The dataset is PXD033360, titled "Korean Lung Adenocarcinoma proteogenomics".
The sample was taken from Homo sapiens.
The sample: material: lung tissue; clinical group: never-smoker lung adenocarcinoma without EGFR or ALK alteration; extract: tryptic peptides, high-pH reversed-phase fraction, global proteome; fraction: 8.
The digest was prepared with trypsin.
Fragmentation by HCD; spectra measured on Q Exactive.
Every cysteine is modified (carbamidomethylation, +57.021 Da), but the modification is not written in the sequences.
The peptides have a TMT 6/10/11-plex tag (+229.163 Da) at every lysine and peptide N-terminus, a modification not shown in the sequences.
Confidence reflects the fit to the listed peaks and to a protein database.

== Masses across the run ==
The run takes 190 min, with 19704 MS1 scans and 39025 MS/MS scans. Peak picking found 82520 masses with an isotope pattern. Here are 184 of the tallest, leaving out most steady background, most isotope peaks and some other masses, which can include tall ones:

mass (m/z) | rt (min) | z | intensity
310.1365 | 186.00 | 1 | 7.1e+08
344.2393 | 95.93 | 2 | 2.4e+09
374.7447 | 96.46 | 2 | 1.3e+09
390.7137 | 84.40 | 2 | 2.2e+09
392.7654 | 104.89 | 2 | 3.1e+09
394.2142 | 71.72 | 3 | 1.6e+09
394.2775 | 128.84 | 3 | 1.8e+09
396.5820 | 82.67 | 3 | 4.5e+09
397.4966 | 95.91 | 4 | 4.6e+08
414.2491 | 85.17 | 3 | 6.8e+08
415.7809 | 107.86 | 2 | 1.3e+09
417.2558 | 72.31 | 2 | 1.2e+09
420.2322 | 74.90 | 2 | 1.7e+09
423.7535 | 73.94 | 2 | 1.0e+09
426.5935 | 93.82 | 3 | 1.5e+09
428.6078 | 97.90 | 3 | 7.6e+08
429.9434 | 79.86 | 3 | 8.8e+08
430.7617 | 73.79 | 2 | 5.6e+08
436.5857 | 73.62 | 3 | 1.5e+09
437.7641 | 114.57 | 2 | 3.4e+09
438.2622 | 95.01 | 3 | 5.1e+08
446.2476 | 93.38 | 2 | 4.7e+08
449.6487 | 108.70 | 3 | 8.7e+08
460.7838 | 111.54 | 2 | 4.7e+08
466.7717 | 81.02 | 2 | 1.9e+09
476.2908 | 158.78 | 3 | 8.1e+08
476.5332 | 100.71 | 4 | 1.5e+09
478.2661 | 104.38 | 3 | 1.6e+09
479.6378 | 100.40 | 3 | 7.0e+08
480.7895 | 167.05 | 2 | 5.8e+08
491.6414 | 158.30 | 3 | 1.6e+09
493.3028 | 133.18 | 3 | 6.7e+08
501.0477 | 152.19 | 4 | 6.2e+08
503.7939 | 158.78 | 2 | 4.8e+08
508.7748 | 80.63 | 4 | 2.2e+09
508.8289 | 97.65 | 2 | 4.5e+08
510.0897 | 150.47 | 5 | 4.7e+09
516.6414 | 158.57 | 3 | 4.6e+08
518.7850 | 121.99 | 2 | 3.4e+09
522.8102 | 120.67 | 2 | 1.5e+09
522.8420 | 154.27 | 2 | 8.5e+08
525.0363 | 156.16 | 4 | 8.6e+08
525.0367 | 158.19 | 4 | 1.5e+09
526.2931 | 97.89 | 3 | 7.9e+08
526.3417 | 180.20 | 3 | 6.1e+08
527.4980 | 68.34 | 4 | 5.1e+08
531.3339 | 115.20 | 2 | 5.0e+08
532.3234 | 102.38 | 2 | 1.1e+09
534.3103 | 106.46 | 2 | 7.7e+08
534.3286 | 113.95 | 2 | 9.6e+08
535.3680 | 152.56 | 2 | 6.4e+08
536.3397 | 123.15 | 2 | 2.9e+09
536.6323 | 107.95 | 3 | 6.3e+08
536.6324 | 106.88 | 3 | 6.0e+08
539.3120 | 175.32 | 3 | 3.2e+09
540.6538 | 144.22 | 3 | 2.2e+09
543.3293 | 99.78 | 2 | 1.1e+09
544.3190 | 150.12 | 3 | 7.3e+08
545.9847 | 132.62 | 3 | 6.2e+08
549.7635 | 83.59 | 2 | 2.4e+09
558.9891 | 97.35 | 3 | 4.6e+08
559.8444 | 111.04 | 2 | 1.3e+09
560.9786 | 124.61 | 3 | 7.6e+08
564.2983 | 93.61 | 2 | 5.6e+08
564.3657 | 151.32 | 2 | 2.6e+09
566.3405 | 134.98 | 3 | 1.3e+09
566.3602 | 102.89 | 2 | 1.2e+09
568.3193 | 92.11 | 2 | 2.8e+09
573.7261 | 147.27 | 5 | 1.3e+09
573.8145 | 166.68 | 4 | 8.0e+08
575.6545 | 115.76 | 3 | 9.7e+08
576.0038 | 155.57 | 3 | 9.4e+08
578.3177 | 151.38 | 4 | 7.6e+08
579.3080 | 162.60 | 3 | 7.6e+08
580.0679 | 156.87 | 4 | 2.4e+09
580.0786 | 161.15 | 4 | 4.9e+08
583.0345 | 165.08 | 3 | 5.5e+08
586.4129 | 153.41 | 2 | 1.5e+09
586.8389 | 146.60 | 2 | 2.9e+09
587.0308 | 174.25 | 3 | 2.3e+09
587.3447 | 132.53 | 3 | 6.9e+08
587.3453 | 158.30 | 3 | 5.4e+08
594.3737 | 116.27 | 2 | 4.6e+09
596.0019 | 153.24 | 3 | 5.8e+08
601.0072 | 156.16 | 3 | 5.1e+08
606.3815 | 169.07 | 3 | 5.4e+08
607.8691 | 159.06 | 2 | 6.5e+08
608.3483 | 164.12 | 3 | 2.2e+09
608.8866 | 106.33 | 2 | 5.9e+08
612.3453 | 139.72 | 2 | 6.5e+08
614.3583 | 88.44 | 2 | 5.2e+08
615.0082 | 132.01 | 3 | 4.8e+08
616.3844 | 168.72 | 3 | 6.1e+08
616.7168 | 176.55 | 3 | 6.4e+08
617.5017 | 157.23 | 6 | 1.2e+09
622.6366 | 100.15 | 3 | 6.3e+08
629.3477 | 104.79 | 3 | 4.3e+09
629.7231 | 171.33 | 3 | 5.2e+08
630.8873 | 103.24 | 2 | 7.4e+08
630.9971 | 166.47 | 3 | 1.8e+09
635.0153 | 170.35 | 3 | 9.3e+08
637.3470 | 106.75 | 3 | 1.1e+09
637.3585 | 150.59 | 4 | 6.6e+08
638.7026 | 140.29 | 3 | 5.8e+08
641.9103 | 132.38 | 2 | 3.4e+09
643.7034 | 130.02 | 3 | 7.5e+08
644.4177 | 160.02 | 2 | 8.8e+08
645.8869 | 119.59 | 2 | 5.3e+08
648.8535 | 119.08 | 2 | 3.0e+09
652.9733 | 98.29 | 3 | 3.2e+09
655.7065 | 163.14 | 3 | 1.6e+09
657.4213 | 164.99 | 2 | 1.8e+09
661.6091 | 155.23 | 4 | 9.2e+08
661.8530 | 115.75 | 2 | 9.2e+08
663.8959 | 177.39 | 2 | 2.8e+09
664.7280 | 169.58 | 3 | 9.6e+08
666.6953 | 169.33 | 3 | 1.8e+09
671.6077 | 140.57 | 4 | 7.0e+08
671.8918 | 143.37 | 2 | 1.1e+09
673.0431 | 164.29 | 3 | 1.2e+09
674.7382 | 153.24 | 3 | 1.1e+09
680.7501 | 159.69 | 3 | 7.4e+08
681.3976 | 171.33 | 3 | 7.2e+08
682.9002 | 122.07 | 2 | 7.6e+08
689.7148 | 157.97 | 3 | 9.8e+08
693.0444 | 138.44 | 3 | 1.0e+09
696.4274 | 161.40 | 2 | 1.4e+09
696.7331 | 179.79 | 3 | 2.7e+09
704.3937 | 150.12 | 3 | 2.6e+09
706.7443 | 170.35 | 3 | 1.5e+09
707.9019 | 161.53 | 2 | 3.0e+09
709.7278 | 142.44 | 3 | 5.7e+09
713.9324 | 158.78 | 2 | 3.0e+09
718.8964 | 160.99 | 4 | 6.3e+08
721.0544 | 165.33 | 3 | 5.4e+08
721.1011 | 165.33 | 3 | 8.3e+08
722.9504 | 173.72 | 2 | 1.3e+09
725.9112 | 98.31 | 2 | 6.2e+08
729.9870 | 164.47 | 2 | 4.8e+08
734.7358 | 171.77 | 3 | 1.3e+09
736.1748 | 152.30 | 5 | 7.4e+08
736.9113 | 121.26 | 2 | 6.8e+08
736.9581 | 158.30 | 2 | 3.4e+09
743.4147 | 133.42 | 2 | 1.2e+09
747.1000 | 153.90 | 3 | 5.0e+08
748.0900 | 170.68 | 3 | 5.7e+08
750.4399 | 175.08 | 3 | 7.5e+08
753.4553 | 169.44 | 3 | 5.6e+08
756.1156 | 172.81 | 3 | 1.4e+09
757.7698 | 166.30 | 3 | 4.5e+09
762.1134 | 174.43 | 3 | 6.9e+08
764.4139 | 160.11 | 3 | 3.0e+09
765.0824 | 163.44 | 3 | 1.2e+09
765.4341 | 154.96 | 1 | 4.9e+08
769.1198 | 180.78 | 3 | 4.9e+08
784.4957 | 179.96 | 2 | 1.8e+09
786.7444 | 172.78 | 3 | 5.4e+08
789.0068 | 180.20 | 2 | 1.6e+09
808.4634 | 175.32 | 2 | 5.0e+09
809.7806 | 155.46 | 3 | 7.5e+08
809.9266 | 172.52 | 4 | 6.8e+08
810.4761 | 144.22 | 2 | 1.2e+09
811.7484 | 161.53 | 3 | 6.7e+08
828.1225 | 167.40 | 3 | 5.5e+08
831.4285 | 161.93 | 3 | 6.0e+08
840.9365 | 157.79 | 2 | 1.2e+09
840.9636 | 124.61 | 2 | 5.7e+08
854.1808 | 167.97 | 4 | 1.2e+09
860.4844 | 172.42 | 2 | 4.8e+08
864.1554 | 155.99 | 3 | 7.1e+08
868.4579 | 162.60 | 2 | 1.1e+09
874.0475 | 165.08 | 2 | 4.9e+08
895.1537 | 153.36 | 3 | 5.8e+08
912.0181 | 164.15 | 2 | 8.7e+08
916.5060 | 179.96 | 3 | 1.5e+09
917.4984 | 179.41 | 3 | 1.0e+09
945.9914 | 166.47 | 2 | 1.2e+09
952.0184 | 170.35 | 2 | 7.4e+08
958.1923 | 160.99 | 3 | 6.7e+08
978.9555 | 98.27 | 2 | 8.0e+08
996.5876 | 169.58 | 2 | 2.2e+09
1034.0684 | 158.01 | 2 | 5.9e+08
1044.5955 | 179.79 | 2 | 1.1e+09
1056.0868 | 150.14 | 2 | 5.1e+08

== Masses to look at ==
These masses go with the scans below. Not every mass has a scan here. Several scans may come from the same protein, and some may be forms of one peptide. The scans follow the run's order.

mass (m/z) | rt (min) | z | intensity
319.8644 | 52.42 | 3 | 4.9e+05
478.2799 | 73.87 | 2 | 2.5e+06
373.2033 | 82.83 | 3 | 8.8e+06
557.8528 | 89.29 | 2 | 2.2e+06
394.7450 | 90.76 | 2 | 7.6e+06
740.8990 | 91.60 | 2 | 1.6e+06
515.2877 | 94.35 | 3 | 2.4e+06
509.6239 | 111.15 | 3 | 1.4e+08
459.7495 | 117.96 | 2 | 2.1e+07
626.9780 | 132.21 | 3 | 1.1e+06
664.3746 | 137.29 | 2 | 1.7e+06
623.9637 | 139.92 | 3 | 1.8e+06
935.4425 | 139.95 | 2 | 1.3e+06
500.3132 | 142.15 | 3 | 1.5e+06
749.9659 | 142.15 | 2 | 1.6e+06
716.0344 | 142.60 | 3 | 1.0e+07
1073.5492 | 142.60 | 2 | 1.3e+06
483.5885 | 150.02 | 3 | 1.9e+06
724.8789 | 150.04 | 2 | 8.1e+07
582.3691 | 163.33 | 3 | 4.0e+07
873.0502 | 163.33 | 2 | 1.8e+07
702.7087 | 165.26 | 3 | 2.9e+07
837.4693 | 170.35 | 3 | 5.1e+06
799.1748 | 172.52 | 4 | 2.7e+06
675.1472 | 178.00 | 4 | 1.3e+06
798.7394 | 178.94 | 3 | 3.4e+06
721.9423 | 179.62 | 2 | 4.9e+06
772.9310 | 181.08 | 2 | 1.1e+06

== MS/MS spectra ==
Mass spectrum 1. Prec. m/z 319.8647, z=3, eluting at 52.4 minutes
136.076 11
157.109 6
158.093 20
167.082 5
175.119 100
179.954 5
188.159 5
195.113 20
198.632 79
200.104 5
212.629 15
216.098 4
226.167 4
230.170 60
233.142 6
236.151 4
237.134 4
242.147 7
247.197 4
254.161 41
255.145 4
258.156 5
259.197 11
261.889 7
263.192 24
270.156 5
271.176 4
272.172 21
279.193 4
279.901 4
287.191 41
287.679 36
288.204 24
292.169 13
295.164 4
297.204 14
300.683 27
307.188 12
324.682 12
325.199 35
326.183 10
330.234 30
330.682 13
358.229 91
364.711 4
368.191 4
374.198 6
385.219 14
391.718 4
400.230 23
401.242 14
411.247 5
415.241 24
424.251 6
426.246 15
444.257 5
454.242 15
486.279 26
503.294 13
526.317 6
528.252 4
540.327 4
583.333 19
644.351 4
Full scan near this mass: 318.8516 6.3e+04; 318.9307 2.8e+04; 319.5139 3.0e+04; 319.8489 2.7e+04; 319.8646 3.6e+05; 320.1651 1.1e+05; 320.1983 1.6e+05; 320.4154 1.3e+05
Interpretation: GAPATRR
Certainty: 55%
Protein: Sigma intracellular receptor 2 (TMEM97, Q5BJF2), if the peptide is right
Assigned peaks: 175.119: y1 | 358.229: b2 | 230.170: tag ion | 287.191: b1 | 330.234: a2 | 300.683: y5 2+ | 486.279: y4-NH3 | 415.241: y3-NH3 | 158.093: y1-NH3 | 583.333: y5-NH3 | 426.246: int(PATR) | 292.169: y5-NH3 2+ | 259.197: a1 | 157.109: y1-H2O | 526.317: b4

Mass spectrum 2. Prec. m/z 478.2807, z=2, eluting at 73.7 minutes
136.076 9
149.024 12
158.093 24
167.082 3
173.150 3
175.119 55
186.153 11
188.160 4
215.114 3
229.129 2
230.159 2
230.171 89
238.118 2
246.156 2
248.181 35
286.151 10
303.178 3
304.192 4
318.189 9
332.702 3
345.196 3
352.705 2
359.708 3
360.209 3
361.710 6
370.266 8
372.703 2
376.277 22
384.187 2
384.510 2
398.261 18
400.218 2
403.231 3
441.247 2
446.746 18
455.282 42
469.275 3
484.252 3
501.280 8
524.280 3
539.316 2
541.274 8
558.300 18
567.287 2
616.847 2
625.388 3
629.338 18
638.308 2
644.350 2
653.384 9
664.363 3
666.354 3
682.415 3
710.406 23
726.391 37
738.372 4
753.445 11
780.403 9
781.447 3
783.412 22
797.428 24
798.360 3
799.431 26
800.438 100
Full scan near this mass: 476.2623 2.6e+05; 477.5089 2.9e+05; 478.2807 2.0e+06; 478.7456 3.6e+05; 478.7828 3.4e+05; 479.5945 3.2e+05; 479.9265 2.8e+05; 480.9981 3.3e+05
Interpretation: none found

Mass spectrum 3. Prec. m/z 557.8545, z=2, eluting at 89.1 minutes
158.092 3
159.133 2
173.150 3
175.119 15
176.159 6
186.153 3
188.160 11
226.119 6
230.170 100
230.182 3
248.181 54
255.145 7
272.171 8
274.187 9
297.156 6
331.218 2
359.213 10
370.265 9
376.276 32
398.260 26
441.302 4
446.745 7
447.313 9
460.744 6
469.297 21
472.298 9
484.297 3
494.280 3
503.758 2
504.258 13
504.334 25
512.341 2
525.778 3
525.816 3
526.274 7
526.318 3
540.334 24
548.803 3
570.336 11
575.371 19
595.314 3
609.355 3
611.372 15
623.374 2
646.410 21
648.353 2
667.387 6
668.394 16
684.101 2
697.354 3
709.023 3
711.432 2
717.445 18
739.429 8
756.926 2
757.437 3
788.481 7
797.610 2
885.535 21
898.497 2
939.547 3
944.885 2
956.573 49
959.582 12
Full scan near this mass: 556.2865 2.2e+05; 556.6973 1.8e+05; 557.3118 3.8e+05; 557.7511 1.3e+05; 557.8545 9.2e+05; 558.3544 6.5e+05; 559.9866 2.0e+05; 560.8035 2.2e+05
Interpretation: PAAAAGAK
Certainty: 90%
Assigned peaks: 230.170: tag ion | 376.276: y1 | 398.260: b2 | 504.334: y3 | 540.334: b4 | 469.297: b3 | 646.410: y5 | 575.371: y4 | 717.445: y6 | 668.394: b6 | 611.372: b5 | 370.265: a2 | 447.313: y2 | 739.429: b7 | 788.481: y7 | 441.302: a3 | 711.432: a7 | 512.341: a4

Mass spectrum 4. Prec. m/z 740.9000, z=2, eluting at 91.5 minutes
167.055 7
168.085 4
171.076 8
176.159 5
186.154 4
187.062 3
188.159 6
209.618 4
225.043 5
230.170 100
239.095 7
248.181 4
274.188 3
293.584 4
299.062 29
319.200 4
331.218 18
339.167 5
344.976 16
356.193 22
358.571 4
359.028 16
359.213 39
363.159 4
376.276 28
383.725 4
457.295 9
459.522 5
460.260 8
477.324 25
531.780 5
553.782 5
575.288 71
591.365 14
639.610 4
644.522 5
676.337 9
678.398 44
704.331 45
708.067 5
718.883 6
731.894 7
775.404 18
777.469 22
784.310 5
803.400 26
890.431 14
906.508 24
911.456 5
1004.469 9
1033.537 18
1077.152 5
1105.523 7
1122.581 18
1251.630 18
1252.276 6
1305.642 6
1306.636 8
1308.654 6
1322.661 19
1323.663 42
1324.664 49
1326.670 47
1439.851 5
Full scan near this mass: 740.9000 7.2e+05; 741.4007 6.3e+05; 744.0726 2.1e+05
Interpretation: ETDEVSNTK
Certainty: 99%
Protein: Protein PRRC2C (PRRC2C, Q9Y520)
Assigned peaks: 230.170: tag ion | 575.288: b3 | 704.331: b4 | 678.398: y4 | 359.213: b1 | 376.276: y1 | 803.400: b5 | 477.324: y2 | 906.508: y6 | 777.469: y5 | 1122.581: y8 | 331.218: a1 | 775.404: a5 | 890.431: b6 | 591.365: y3 | 1004.469: b7 | 676.337: a4 | 460.260: b2 | 731.894: parent-H2O 2+ | 1105.523: b8

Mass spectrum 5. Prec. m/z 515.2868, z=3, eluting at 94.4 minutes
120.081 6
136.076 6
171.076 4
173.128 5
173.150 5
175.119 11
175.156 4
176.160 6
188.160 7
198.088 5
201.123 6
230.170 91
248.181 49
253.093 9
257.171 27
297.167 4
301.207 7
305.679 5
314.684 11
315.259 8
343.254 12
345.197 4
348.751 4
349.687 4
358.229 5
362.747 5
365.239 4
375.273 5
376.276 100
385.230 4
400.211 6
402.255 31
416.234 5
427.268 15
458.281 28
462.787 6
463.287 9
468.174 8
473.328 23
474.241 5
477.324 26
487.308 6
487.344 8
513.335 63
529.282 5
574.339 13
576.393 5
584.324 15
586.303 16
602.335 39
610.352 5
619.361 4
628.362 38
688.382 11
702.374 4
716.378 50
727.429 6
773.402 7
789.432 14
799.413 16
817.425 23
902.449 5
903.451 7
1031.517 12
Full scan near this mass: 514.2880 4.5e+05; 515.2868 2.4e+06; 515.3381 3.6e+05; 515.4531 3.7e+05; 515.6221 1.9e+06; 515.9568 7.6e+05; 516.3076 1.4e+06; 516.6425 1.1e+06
Interpretation: IDGSNTVDHK
Certainty: 99%
Protein: 5'-3' exoribonuclease 1 (XRN1, Q8IZH2)
Assigned peaks: 376.276: y1 | 230.170: tag ion | 513.335: y2 | 716.378: b5 | 602.335: b4 | 628.362: y3 | 458.281: b2 | 257.171: y2 2+ | 817.425: b6 | 799.413: b6-H2O | 584.324: b4-H2O | 789.432: a6 | 574.339: a4 | 343.254: b1 | 1031.517: b8 | 314.684: y3 2+ | 688.382: a5 | 253.093: int(DH) | 315.259: a1 | 727.429: y4 | 201.123: int(TV) | 487.308: a3 | 610.352: y3-H2O | 173.128: int(TV-CO) | 305.679: y3-H2O 2+

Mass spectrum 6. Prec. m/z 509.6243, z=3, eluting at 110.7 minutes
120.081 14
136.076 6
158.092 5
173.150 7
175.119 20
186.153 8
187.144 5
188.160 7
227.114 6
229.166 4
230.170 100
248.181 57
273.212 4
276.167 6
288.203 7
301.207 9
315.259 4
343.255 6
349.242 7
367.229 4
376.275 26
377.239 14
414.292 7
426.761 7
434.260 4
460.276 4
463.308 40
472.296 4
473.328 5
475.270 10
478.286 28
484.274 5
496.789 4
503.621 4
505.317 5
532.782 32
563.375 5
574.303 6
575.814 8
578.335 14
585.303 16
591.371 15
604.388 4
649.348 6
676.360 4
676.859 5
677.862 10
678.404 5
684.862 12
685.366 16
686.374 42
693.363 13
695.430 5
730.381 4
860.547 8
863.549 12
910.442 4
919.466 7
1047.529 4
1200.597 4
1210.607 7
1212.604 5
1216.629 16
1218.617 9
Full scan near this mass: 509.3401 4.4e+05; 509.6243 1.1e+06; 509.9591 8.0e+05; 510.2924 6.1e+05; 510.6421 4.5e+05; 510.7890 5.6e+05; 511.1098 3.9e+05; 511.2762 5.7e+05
Interpretation: FTISRDDSK
Certainty: 50%
Alternative assignments: FTLSRDDSK 50%
Protein: Immunoglobulin heavy variable 3-49 (IGHV3-49, A0A0A0MS15) (or a close relative)
Assigned peaks (top candidate): 230.170: tag ion | 463.308: y2 | 532.782: b7 2+ | 478.286: b2 | 376.275: y1 | 591.371: b3 | 578.335: y3 | 120.081: F immonium | 377.239: b1 | 693.363: y4 | 475.270: b6 2+ | 575.814: y8 2+ | 919.466: y6-NH3 | 349.242: a1 | 563.375: a3 | 678.404: b4 | 460.276: b2-H2O | 1047.529: b7-NH3 | 503.621: parent-H2O 3+

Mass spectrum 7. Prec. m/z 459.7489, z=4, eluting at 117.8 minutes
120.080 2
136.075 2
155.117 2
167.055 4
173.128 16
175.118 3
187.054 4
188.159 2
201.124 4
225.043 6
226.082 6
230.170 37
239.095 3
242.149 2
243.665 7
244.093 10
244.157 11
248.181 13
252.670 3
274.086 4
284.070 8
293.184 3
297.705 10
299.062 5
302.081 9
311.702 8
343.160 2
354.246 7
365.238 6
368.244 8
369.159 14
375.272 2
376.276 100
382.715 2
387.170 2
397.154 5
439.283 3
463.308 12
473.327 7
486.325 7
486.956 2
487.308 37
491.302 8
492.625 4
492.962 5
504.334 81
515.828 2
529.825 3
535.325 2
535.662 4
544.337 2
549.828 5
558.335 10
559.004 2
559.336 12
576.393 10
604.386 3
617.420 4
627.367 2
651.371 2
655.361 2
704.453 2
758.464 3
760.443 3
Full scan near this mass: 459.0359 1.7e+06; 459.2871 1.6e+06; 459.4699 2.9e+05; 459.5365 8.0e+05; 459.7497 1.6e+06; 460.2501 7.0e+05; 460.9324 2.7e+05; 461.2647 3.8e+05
Interpretation: not identified

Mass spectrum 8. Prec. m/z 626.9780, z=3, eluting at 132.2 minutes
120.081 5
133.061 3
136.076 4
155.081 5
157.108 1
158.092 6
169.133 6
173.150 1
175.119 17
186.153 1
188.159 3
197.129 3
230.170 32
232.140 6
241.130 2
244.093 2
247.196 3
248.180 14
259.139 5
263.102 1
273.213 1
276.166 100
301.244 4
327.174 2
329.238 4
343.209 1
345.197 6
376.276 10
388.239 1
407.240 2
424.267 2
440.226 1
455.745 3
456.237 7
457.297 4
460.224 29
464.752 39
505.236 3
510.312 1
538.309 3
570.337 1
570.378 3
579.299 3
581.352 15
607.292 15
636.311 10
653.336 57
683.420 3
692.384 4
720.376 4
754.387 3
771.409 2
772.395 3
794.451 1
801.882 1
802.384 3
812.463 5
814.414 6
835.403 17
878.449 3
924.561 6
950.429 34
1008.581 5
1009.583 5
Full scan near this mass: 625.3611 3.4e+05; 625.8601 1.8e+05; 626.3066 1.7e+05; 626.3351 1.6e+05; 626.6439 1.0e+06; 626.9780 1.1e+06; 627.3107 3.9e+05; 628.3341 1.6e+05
Interpretation: DDFLDDPGLRNDTR at M+1
Certainty: 99%
Protein: DNA-directed RNA polymerase III subunit RPC4 (POLR3D, P05423)
Assigned peaks: 276.166: y2 | 653.336: int(PGLRND) | 464.752: y8 2+ | 950.429: b6 | 230.170: tag ion | 460.224: b2 | 835.403: b5 | 175.119: y1 | 607.292: b3 | 456.237: y8-NH3 2+ | 814.414: y7-NH3 | 345.197: b1 | 158.092: y1-NH3 | 259.139: y2-NH3 | 155.081: int(PG) | 120.081: F immonium | 720.376: b4 | 692.384: a4 | 579.299: a3 | 505.236: y4 | 802.384: b12 2+ iso1 | 455.745: y8-H2O 2+ | 538.309: int(PGLRN) | 424.267: int(PGLR) | 801.882: b12 2+ | 263.102: int(DF) | 157.108: y1-H2O

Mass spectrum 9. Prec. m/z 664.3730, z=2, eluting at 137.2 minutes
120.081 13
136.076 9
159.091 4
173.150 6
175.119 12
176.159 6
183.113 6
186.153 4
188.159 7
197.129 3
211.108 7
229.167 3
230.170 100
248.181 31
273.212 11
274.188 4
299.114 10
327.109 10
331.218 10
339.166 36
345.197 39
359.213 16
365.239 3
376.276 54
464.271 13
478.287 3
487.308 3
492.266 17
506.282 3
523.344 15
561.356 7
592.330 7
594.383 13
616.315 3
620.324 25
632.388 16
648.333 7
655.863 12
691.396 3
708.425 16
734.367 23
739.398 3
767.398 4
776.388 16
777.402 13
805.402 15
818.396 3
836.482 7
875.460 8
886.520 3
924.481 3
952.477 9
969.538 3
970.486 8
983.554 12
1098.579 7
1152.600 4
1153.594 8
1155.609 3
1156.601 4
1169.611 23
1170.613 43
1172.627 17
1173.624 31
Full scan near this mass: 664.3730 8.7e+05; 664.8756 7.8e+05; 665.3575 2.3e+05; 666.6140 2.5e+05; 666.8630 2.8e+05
Interpretation: DFQNAFK
Certainty: 99%
Protein: Protein PALS1 (PALS1, Q8N3R9) (or a close relative)
Assigned peaks: 230.170: tag ion | 376.276: y1 | 345.197: b1 | 620.324: b3 | 734.367: b4 | 492.266: b2 | 708.425: y4 | 523.344: y2 | 805.402: b5 | 120.081: F immonium | 464.271: a2 | 594.383: y3 | 983.554: y6 | 655.863: parent-NH3 2+ | 952.477: b6 | 836.482: y5 | 592.330: a3 | 924.481: a6 | 691.396: y4-NH3

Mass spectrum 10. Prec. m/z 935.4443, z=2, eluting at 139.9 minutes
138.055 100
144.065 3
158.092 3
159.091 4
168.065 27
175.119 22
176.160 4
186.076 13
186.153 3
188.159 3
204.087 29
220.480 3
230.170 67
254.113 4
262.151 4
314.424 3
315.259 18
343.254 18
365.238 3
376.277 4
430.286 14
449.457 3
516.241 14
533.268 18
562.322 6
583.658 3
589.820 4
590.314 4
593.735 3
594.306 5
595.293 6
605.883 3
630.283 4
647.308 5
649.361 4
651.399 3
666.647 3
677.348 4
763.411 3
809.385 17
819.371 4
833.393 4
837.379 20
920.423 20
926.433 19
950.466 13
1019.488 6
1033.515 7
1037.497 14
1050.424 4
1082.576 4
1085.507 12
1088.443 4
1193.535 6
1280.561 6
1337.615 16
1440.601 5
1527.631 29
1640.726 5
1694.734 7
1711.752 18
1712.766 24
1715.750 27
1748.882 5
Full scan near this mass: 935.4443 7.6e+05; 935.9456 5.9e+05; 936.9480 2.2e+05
Interpretation: LSCSCISWNPSSSR
Certainty: 99%
Protein: Nucleoporin SEH1 (SEH1L, Q96EE3)
Assigned peaks: 230.170: tag ion | 1527.631: y13 | 175.119: y1 | 837.379: b5 | 920.423: y8 | 926.433: parent-H2O 2+ | 315.259: a1 | 343.254: b1 | 533.268: y5 | 809.385: a5 | 1337.615: b9 | 1037.497: b7 | 430.286: b2 | 516.241: y5-NH3 | 950.466: b6 | 1033.515: y9 | 1193.535: y10 | 1019.488: b7-H2O | 562.322: a3 | 1280.561: y11 | 1440.601: y12 | 647.308: y6 | 819.371: b5-H2O | 630.283: y6-NH3 | 677.348: b4 | 833.393: y7 | 590.314: b3 | 159.091: W immonium | 262.151: y2 | 158.092: y1-NH3

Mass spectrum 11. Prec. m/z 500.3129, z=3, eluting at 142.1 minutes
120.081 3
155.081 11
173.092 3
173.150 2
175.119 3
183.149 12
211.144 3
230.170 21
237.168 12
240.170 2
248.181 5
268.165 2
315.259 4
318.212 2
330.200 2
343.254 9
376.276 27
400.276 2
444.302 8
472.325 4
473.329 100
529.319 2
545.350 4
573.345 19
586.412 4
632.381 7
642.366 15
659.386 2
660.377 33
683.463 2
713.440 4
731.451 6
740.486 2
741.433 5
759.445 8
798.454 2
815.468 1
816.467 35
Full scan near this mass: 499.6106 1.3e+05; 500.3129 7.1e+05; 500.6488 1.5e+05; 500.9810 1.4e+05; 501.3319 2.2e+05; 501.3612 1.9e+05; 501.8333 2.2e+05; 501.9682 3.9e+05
Interpretation: LTESVGPLPK
Certainty: 99%
Protein: Lumican (LUM, P51884)
Assigned peaks: 473.329: y2 | 816.467: b6 | 660.377: b4 | 376.276: y1 | 230.170: tag ion | 573.345: b3 | 642.366: b4-H2O | 237.168: y2 2+ | 183.149: int(PL-CO) | 155.081: int(GP) | 343.254: b1 | 759.445: b5 | 444.302: b2 | 632.381: a4 | 731.451: a5 | 741.433: b5-H2O | 315.259: a1 | 545.350: a3 | 586.412: y3 | 211.144: int(PL) | 683.463: y4 | 798.454: b6-H2O | 740.486: y5 | 268.165: int(GPL)

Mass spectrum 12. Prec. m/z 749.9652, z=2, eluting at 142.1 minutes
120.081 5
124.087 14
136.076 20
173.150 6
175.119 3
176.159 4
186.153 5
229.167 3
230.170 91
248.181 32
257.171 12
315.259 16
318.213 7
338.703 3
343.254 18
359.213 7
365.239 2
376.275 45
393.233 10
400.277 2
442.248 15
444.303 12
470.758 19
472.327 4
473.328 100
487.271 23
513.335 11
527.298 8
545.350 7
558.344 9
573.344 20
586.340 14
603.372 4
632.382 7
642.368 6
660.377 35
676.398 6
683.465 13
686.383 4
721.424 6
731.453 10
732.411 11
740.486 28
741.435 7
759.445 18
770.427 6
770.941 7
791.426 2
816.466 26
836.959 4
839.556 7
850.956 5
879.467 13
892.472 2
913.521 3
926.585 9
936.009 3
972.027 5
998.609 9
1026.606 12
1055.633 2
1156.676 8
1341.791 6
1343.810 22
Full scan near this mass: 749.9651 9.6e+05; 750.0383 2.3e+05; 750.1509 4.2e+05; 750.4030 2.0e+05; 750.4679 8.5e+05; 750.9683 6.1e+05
Same neutral mass as scan 11, at another charge and at about the same time. The peaks in common include that scan's b3, b4, b5, b6, y1, y2, y4 and y5.
Interpretation: LTESVGPLPK
Certainty: 99%
Protein: Lumican (LUM, P51884)
Assigned peaks: 473.328: y2 | 230.170: tag ion | 376.275: y1 | 660.377: b4 | 740.486: y5 | 816.466: b6 | 573.344: b3 | 759.445: b5 | 343.254: b1 | 315.259: a1 | 683.465: y4 | 1026.606: b8 | 444.303: b2 | 731.453: a5 | 998.609: a8 | 926.585: y7 | 1156.676: y9 | 545.350: a3 | 741.435: b5-H2O | 839.556: y6 | 632.382: a4 | 642.368: b4-H2O | 913.521: b7 | 1055.633: y8

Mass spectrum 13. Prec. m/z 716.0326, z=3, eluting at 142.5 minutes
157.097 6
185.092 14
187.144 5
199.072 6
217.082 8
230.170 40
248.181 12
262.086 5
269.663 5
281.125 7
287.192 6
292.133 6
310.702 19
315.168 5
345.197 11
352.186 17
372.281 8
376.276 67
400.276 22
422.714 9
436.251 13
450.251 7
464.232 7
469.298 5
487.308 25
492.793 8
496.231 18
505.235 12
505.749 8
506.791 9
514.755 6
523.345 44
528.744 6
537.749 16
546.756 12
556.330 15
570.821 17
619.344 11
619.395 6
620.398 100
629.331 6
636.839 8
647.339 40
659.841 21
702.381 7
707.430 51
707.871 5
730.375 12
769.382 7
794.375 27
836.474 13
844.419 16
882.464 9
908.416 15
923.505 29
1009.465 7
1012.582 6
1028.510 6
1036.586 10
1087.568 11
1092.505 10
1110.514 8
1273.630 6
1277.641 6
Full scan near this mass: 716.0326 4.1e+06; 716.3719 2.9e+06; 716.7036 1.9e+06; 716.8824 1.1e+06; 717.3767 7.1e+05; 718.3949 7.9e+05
Interpretation: GISCM[Oxidation]NTTLSESPFK
Certainty: 99%
Protein: Inorganic pyrophosphatase (PPA1, Q15181)
Assigned peaks: 620.398: y3 | 376.276: y1 | 707.430: y4 | 523.345: y2 | 647.339: b4 | 230.170: tag ion | 923.505: y6 | 794.375: b5 | 487.308: b3 | 400.276: b2 | 310.702: y3 2+ | 844.419: b6-CH4SO | 908.416: b6 | 185.092: int(SP) | 836.474: y5 | 730.375: b5-CH4SO | 619.344: a4 | 1036.586: y7 | 1092.505: b8-H2O | 1110.514: b8 | 217.082: int(SE) | 372.281: a2 | 1009.465: b7 | 199.072: int(SE-H2O) | 157.097: int(SP-CO) | 287.192: b1 | 629.331: b4-H2O | 262.086: int(M[Oxidation]N) | 469.298: b3-H2O

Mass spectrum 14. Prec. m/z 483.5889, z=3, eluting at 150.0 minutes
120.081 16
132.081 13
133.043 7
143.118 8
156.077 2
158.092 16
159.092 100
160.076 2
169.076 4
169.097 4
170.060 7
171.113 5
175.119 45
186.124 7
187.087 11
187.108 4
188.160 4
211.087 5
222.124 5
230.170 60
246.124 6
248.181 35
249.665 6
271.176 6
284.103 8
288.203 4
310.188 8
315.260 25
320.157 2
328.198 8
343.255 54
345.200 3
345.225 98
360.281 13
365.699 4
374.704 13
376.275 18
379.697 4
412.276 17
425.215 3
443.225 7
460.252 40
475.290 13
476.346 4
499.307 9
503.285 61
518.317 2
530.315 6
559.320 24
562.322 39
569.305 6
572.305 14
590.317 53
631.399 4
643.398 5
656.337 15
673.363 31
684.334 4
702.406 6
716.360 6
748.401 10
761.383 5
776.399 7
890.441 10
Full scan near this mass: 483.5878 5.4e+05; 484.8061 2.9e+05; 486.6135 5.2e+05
Interpretation: ICSWNVDGLR
Certainty: 99%
Protein: DNA repair nuclease/redox regulator APEX1 (APEX1, P27695)
Assigned peaks: 159.092: W immonium | 345.225: y3 | 503.285: b2 | 230.170: tag ion | 343.255: b1 | 590.317: b3 | 175.119: y1 | 460.252: y4 | 562.322: a3 | 673.363: y6 | 315.260: a1 | 559.320: y5 | 158.092: y1-NH3 | 656.337: y6-NH3 | 572.305: b3-H2O | 475.290: a2 | 748.401: a4 | 890.441: b5 | 143.118: int(GL-CO) | 328.198: y3-NH3 | 776.399: b4 | 133.043: C(cam) immonium | 443.225: y4-NH3 | 271.176: y2-NH3 | 171.113: int(GL) | 288.203: y2

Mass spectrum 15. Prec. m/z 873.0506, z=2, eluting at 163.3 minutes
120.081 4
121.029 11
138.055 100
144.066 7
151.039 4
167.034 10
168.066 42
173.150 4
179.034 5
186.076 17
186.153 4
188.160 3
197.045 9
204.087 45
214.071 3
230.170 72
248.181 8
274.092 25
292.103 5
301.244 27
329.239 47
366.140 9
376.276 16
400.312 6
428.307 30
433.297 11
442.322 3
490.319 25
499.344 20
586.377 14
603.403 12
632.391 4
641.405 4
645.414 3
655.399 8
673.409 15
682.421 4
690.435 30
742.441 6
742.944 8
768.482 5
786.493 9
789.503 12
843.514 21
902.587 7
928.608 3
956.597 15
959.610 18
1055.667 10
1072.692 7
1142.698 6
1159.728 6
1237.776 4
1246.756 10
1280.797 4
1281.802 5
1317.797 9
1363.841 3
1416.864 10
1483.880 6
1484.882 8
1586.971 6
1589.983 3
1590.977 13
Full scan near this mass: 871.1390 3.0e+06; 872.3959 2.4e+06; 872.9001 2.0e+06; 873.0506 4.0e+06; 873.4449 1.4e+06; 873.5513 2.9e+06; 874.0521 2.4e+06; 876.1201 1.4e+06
Interpretation: VVASSLGLVSLGGK
Certainty: 99%
Protein: Serpin H1 (SERPINH1, P50454)
Assigned peaks: 230.170: tag ion | 329.239: b1 | 690.435: y5 | 428.307: b2 | 301.244: a1 | 490.319: y3 | 843.514: b7 | 499.344: b3 | 959.610: y8 | 376.276: y1 | 673.409: b5 | 956.597: b8 | 586.377: b4 | 789.503: y6 | 603.403: y4 | 433.297: y2 | 1416.864: y13 | 1055.667: b9 | 1246.756: y11 | 786.493: b6 | 1317.797: y12 | 655.399: b5-H2O | 1072.692: y9 | 902.587: y7 | 1159.728: y10 | 1142.698: b10 | 400.312: a2 | 768.482: b6-H2O | 1237.776: b11-H2O | 645.414: a5 | 928.608: a8

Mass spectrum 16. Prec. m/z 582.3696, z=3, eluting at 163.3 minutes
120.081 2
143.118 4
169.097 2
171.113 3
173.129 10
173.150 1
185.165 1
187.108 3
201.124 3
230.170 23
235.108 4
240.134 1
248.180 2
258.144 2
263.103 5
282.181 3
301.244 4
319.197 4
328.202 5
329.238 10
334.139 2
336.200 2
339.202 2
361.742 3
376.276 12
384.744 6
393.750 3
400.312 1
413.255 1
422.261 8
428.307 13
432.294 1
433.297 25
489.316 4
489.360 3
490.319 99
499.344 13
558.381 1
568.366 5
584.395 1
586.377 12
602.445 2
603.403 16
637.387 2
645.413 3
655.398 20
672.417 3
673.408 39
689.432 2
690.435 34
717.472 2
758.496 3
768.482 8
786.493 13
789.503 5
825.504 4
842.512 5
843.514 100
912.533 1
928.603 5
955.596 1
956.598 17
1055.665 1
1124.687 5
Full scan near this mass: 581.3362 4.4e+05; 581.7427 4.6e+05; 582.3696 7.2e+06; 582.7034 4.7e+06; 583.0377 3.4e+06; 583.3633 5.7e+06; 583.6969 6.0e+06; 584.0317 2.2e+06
Same neutral mass as scan 15, at another charge and at about the same time. Recurring here: that scan's b8, b9, y1, y2, y3, y4, y5 and y6.
Interpretation: VVASSLGLVSLGGK
Certainty: 99%
Protein: Serpin H1 (SERPINH1, P50454)
Assigned peaks: 843.514: b7 | 490.319: y3 | 673.408: b5 | 690.435: y5 | 433.297: y2 | 230.170: tag ion | 655.398: b5-H2O | 956.598: b8 | 603.403: y4 | 499.344: b3 | 428.307: b2 | 786.493: b6 | 376.276: y1 | 586.377: b4 | 173.129: int(SL-CO) | 329.238: b1 | 768.482: b6-H2O | 789.503: y6 | 928.603: a8 | 1124.687: b10-H2O | 568.366: b4-H2O | 301.244: a1 | 825.504: b7-H2O | 143.118: int(VA-CO) | 187.108: int(VS) | 171.113: int(VA) | 758.496: a6 | 645.413: a5 | 201.124: int(SL) | 258.144: int(VAS) | 169.097: int(VS-H2O) | 558.381: a4 | 1055.665: b9 | 240.134: int(VAS-H2O) | 400.312: a2

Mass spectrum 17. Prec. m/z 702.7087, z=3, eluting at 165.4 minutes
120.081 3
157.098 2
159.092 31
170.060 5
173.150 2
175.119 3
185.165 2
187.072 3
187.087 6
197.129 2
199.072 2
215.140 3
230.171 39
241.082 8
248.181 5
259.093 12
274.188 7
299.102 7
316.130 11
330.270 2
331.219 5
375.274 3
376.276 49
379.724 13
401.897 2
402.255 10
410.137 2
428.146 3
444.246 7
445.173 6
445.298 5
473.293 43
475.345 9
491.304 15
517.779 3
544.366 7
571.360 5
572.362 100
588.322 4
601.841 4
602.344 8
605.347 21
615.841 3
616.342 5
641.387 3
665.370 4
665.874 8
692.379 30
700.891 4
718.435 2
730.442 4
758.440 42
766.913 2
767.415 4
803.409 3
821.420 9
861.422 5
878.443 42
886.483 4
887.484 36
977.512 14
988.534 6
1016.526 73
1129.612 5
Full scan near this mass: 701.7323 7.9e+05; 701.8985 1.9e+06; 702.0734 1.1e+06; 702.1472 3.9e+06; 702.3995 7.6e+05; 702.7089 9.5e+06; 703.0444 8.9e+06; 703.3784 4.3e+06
Interpretation: TAAVWEEIVGESNDK
Certainty: 99%
Protein: Nucleoporin SEH1 (SEH1L, Q96EE3)
Assigned peaks: 572.362: b4 | 1016.526: b7 | 376.276: y1 | 473.293: b3 | 878.443: y6 | 758.440: b5 | 230.171: tag ion | 887.484: b6 | 159.092: W immonium | 692.379: y4 | 605.347: y3 | 491.304: y2 | 977.512: y7 | 259.093: int(EE) | 316.130: int(WE) | 402.255: b2 | 821.420: y5 | 241.082: int(EE-H2O) | 544.366: a4 | 445.173: int(WEE) | 988.534: a7 | 1129.612: b8 | 445.298: a3 | 861.422: y6-NH3 | 331.219: b1 | 588.322: y3-NH3 | 730.442: a5 | 187.072: int(GE) | 803.409: y5-H2O | 157.098: int(VG)

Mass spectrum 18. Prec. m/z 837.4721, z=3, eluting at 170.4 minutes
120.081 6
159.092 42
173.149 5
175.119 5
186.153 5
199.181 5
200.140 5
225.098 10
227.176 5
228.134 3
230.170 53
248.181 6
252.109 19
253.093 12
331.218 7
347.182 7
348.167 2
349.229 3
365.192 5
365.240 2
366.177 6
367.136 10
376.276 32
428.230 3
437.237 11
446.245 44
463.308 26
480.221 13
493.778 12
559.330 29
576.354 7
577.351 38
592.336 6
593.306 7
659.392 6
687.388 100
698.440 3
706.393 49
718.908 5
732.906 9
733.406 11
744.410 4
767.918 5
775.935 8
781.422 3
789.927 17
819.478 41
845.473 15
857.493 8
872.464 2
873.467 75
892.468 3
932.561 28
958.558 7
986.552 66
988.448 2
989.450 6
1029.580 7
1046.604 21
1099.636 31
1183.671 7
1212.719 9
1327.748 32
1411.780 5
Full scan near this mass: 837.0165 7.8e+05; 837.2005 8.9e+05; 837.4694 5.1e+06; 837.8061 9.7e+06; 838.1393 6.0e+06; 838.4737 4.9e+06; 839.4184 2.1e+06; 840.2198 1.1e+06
Interpretation: TDLQWLILDHNLLENSK
Certainty: 99%
Protein: Lumican (LUM, P51884)
Assigned peaks: 687.388: b4 | 873.467: b5 | 986.552: b6 | 230.170: tag ion | 706.393: y4 | 446.245: b2 | 159.092: W immonium | 819.478: y5 | 577.351: y3 | 1327.748: b9 | 376.276: y1 | 1099.636: b7 | 559.330: b3 | 932.561: y6 | 463.308: y2 | 1046.604: y7 | 252.109: int(HN) | 789.927: b11 2+ | 845.473: a5 | 480.221: int(LDHN) | 253.093: int(DH) | 733.406: b10 2+ iso1 | 225.098: int(DH-CO) | 367.136: int(DHN) | 732.906: b10 2+ | 1212.719: b8 | 1183.671: y8 | 958.558: a6 | 331.218: b1 | 1029.580: y7-NH3 | 366.177: int(LDH) | 659.392: a4 | 592.336: y8 2+ | 200.140: int(NL-CO) | 1411.780: y10 | 365.192: int(HNL) | 227.176: int(LI) | 199.181: int(LI-CO) | 228.134: int(NL) | 428.230: b2-H2O | 781.422: b11-NH3 2+

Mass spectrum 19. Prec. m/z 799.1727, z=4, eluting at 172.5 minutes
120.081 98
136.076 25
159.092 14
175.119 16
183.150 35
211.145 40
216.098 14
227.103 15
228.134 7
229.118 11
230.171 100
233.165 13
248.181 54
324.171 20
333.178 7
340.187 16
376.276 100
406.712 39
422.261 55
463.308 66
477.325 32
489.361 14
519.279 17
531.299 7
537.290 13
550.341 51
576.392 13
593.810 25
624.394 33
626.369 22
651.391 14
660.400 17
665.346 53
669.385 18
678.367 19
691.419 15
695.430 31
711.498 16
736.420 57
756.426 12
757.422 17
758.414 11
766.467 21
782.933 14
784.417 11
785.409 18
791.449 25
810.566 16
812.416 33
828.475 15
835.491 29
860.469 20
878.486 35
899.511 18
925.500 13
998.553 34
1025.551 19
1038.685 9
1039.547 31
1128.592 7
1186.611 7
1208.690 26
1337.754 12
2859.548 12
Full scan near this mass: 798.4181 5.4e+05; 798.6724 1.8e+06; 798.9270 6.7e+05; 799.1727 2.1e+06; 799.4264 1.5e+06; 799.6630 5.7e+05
Interpretation: no confident match

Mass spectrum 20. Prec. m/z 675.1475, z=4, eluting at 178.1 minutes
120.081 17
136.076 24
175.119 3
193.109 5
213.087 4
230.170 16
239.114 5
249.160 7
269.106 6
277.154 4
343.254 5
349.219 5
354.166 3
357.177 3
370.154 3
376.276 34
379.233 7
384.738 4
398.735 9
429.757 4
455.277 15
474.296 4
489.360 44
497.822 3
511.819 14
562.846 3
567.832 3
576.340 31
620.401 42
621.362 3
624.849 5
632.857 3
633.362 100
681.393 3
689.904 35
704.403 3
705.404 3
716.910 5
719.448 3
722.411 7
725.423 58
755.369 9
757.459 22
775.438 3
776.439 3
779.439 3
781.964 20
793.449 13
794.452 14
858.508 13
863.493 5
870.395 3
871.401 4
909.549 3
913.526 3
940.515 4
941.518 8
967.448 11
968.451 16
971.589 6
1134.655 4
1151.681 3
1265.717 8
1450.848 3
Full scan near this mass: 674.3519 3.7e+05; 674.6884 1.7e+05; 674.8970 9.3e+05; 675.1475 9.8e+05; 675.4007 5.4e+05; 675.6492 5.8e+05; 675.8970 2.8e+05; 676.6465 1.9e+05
Interpretation: RPNQALLENIALYLTHMLK at M+1
Certainty: 99%
Protein: Cysteine--tRNA ligase, cytoplasmic (CARS1, P49589)
Assigned peaks: 633.362: b9 2+ | 725.423: b4 | 489.360: y2 | 620.401: y3 | 689.904: b10 2+ | 376.276: y1 | 576.340: b8 2+ | 136.076: Y immonium | 757.459: y4 | 781.964: b12 2+ | 230.170: tag ion | 455.277: b6 2+ | 511.819: b7 2+ | 858.508: y5 | 398.735: b5 2+ | 1265.717: b9 | 379.233: y4 2+ | 249.160: int(LY-CO) | 269.106: int(HM) | 971.589: y6 | 239.114: int(TH) | 624.849: b9-NH3 2+ | 716.910: b11-NH3 2+ | 863.493: b13 2+ | 277.154: int(LY) | 429.757: y5 2+ | 1134.655: y7 | 370.154: int(THM) | 1151.681: b8 | 357.177: int(LEN) | 779.439: b5-NH3 | 909.549: b6 | 567.832: y7 2+ | 681.393: b10-NH3 2+

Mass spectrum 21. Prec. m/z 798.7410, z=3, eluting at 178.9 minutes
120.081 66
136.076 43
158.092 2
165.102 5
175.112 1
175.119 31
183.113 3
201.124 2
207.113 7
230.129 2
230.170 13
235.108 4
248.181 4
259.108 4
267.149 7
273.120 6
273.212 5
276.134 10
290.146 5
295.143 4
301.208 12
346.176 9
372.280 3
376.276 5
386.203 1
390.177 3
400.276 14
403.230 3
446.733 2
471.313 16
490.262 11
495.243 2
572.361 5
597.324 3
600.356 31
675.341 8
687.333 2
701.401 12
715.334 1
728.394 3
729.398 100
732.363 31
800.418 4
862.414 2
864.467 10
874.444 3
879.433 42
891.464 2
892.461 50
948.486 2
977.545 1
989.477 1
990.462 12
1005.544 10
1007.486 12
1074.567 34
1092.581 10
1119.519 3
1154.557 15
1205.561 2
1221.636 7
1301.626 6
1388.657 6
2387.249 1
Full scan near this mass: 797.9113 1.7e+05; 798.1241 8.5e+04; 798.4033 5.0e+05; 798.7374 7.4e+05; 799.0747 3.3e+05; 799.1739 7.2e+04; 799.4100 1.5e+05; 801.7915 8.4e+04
Interpretation: AVAEEYLSFFQFGGQSLDR at M+1
Certainty: 99%
Protein: PH and SEC7 domain-containing protein 4 (PSD4, Q8NDX1)
Assigned peaks: 729.398: b5 | 120.081: F immonium | 892.461: b6 | 136.076: Y immonium | 879.433: y8 | 1074.567: b8-H2O | 600.356: b4 | 175.119: y1 | 732.363: y7 | 471.313: b3 | 1154.557: y10 | 400.276: b2 | 230.170: tag ion | 990.462: y9-NH3 | 1007.486: y9 | 301.208: b1 | 701.401: a5 | 490.262: y4 | 1005.544: b7 | 864.467: a6 | 276.134: int(FQ) | 1092.581: b8 | 675.341: y6 | 1221.636: b9-H2O | 267.149: int(FF-CO) | 207.113: int(SF-CO) | 1388.657: y12 | 1301.626: y11 | 273.120: y2-NH3 | 572.361: a4 | 290.146: y2 | 273.212: a1 | 295.143: int(FF) | 235.108: int(SF) | 372.280: a2 | 183.113: int(LS-H2O) | 403.230: y3 | 390.177: int(QFGG) | 874.444: b6-H2O | 201.124: int(LS) | 495.243: y9-H2O 2+ | 158.092: y1-NH3 | 989.477: y9-H2O | 977.545: a7 | 386.203: y3-NH3 | 715.334: y7-NH3

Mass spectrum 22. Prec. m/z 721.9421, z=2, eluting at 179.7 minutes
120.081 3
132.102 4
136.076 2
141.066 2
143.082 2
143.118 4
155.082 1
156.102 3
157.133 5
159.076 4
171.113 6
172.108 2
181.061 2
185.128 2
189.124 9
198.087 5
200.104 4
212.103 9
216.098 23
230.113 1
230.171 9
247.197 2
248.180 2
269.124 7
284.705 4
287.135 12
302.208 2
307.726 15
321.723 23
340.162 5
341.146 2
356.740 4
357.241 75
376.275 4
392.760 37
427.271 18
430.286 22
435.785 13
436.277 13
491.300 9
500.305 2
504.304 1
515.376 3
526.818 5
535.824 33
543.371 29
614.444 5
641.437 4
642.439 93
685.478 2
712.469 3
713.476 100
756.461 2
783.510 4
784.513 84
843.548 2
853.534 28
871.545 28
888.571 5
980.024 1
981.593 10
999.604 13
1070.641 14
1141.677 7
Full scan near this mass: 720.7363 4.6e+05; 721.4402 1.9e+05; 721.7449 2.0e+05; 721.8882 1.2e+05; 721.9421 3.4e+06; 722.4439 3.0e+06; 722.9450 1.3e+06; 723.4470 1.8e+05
Interpretation: no reliable match

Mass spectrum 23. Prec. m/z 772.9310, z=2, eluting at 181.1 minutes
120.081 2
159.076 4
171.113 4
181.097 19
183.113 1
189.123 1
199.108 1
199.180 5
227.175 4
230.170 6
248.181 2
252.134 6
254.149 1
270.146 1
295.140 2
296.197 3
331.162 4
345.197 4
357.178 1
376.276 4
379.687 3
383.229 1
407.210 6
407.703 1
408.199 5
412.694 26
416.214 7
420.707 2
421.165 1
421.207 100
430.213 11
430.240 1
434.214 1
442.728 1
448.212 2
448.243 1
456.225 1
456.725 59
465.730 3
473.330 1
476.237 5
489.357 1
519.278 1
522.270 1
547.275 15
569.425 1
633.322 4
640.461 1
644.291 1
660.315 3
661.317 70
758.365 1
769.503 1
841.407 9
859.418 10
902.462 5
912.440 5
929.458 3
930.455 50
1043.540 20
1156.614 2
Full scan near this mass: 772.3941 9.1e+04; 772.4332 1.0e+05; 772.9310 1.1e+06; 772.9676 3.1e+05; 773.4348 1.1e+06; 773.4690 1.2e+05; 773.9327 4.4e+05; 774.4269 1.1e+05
Interpretation: DMANPTALLLSAV
Certainty: 99%
Protein: Isocitrate dehydrogenase [NAD] subunit alpha, mitochondrial (IDH3A, P50213)
Assigned peaks: 661.317: b4 | 930.455: b7 | 1043.540: b8 | 547.275: b3 | 859.418: b6 | 841.407: b6-H2O | 230.170: tag ion | 252.134: int(PTA-H2O) | 476.237: b2 | 902.462: a7 | 912.440: b7-H2O | 171.113: y2-H2O | 633.322: a4 | 345.197: b1 | 1156.614: b9 | 519.278: a3 | 644.291: b4-NH3 | 189.123: y2 | 270.146: int(PTA) | 758.365: b5 | 383.229: int(PTAL) | 448.243: a2

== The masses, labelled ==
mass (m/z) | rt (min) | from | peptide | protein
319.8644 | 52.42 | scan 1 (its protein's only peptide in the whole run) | GAPATRR (uncertain) | TMEM97, if the peptide is right (rests on one peptide)
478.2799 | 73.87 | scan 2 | unassigned | -
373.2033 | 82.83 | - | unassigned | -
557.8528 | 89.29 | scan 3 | PAAAAGAK | -
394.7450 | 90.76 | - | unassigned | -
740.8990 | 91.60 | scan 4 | ETDEVSNTK | PRRC2C
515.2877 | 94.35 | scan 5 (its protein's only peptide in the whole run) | IDGSNTVDHK | XRN1 (rests on one peptide)
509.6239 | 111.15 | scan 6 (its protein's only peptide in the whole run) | FTISRDDSK (I or L uncertain) | IGHV3-49 (or a close relative) (rests on one peptide)
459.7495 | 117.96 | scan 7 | unassigned | -
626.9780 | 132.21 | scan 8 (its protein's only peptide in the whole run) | DDFLDDPGLRNDTR at M+1 | POLR3D (rests on one peptide)
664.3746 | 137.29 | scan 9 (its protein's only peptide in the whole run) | DFQNAFK | PALS1 (or a close relative) (rests on one peptide)
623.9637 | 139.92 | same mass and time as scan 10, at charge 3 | LSCSCISWNPSSSR | SEH1L
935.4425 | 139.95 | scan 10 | LSCSCISWNPSSSR | SEH1L
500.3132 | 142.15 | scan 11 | LTESVGPLPK | LUM
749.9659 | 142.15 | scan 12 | LTESVGPLPK | LUM
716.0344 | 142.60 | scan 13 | GISCM[Oxidation]NTTLSESPFK | PPA1
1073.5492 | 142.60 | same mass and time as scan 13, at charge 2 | GISCM[Oxidation]NTTLSESPFK | PPA1
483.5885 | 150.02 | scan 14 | ICSWNVDGLR | APEX1
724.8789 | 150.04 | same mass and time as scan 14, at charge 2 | ICSWNVDGLR | APEX1
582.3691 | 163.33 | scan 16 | VVASSLGLVSLGGK | SERPINH1
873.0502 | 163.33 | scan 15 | VVASSLGLVSLGGK | SERPINH1
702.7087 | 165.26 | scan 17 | TAAVWEEIVGESNDK | SEH1L
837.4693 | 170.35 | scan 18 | TDLQWLILDHNLLENSK | LUM
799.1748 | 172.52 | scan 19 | unassigned | -
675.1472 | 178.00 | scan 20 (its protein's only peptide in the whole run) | RPNQALLENIALYLTHMLK at M+1 | CARS1 (rests on one peptide)
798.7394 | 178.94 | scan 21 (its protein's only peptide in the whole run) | AVAEEYLSFFQFGGQSLDR at M+1 | PSD4 (rests on one peptide)
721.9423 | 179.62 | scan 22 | unassigned | -
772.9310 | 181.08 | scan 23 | DMANPTALLLSAV | IDH3A

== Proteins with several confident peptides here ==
- Scans 10 and 17: 2 peptides of Nucleoporin SEH1 (SEH1L, Q96EE3). These scans cover residues 82-96 and 163-176 of its 360 residues.
- Scans 11, 12 and 18: 2 peptides of Lumican (LUM, P51884). These scans cover residues 90-106 and 128-137 of its 338 residues.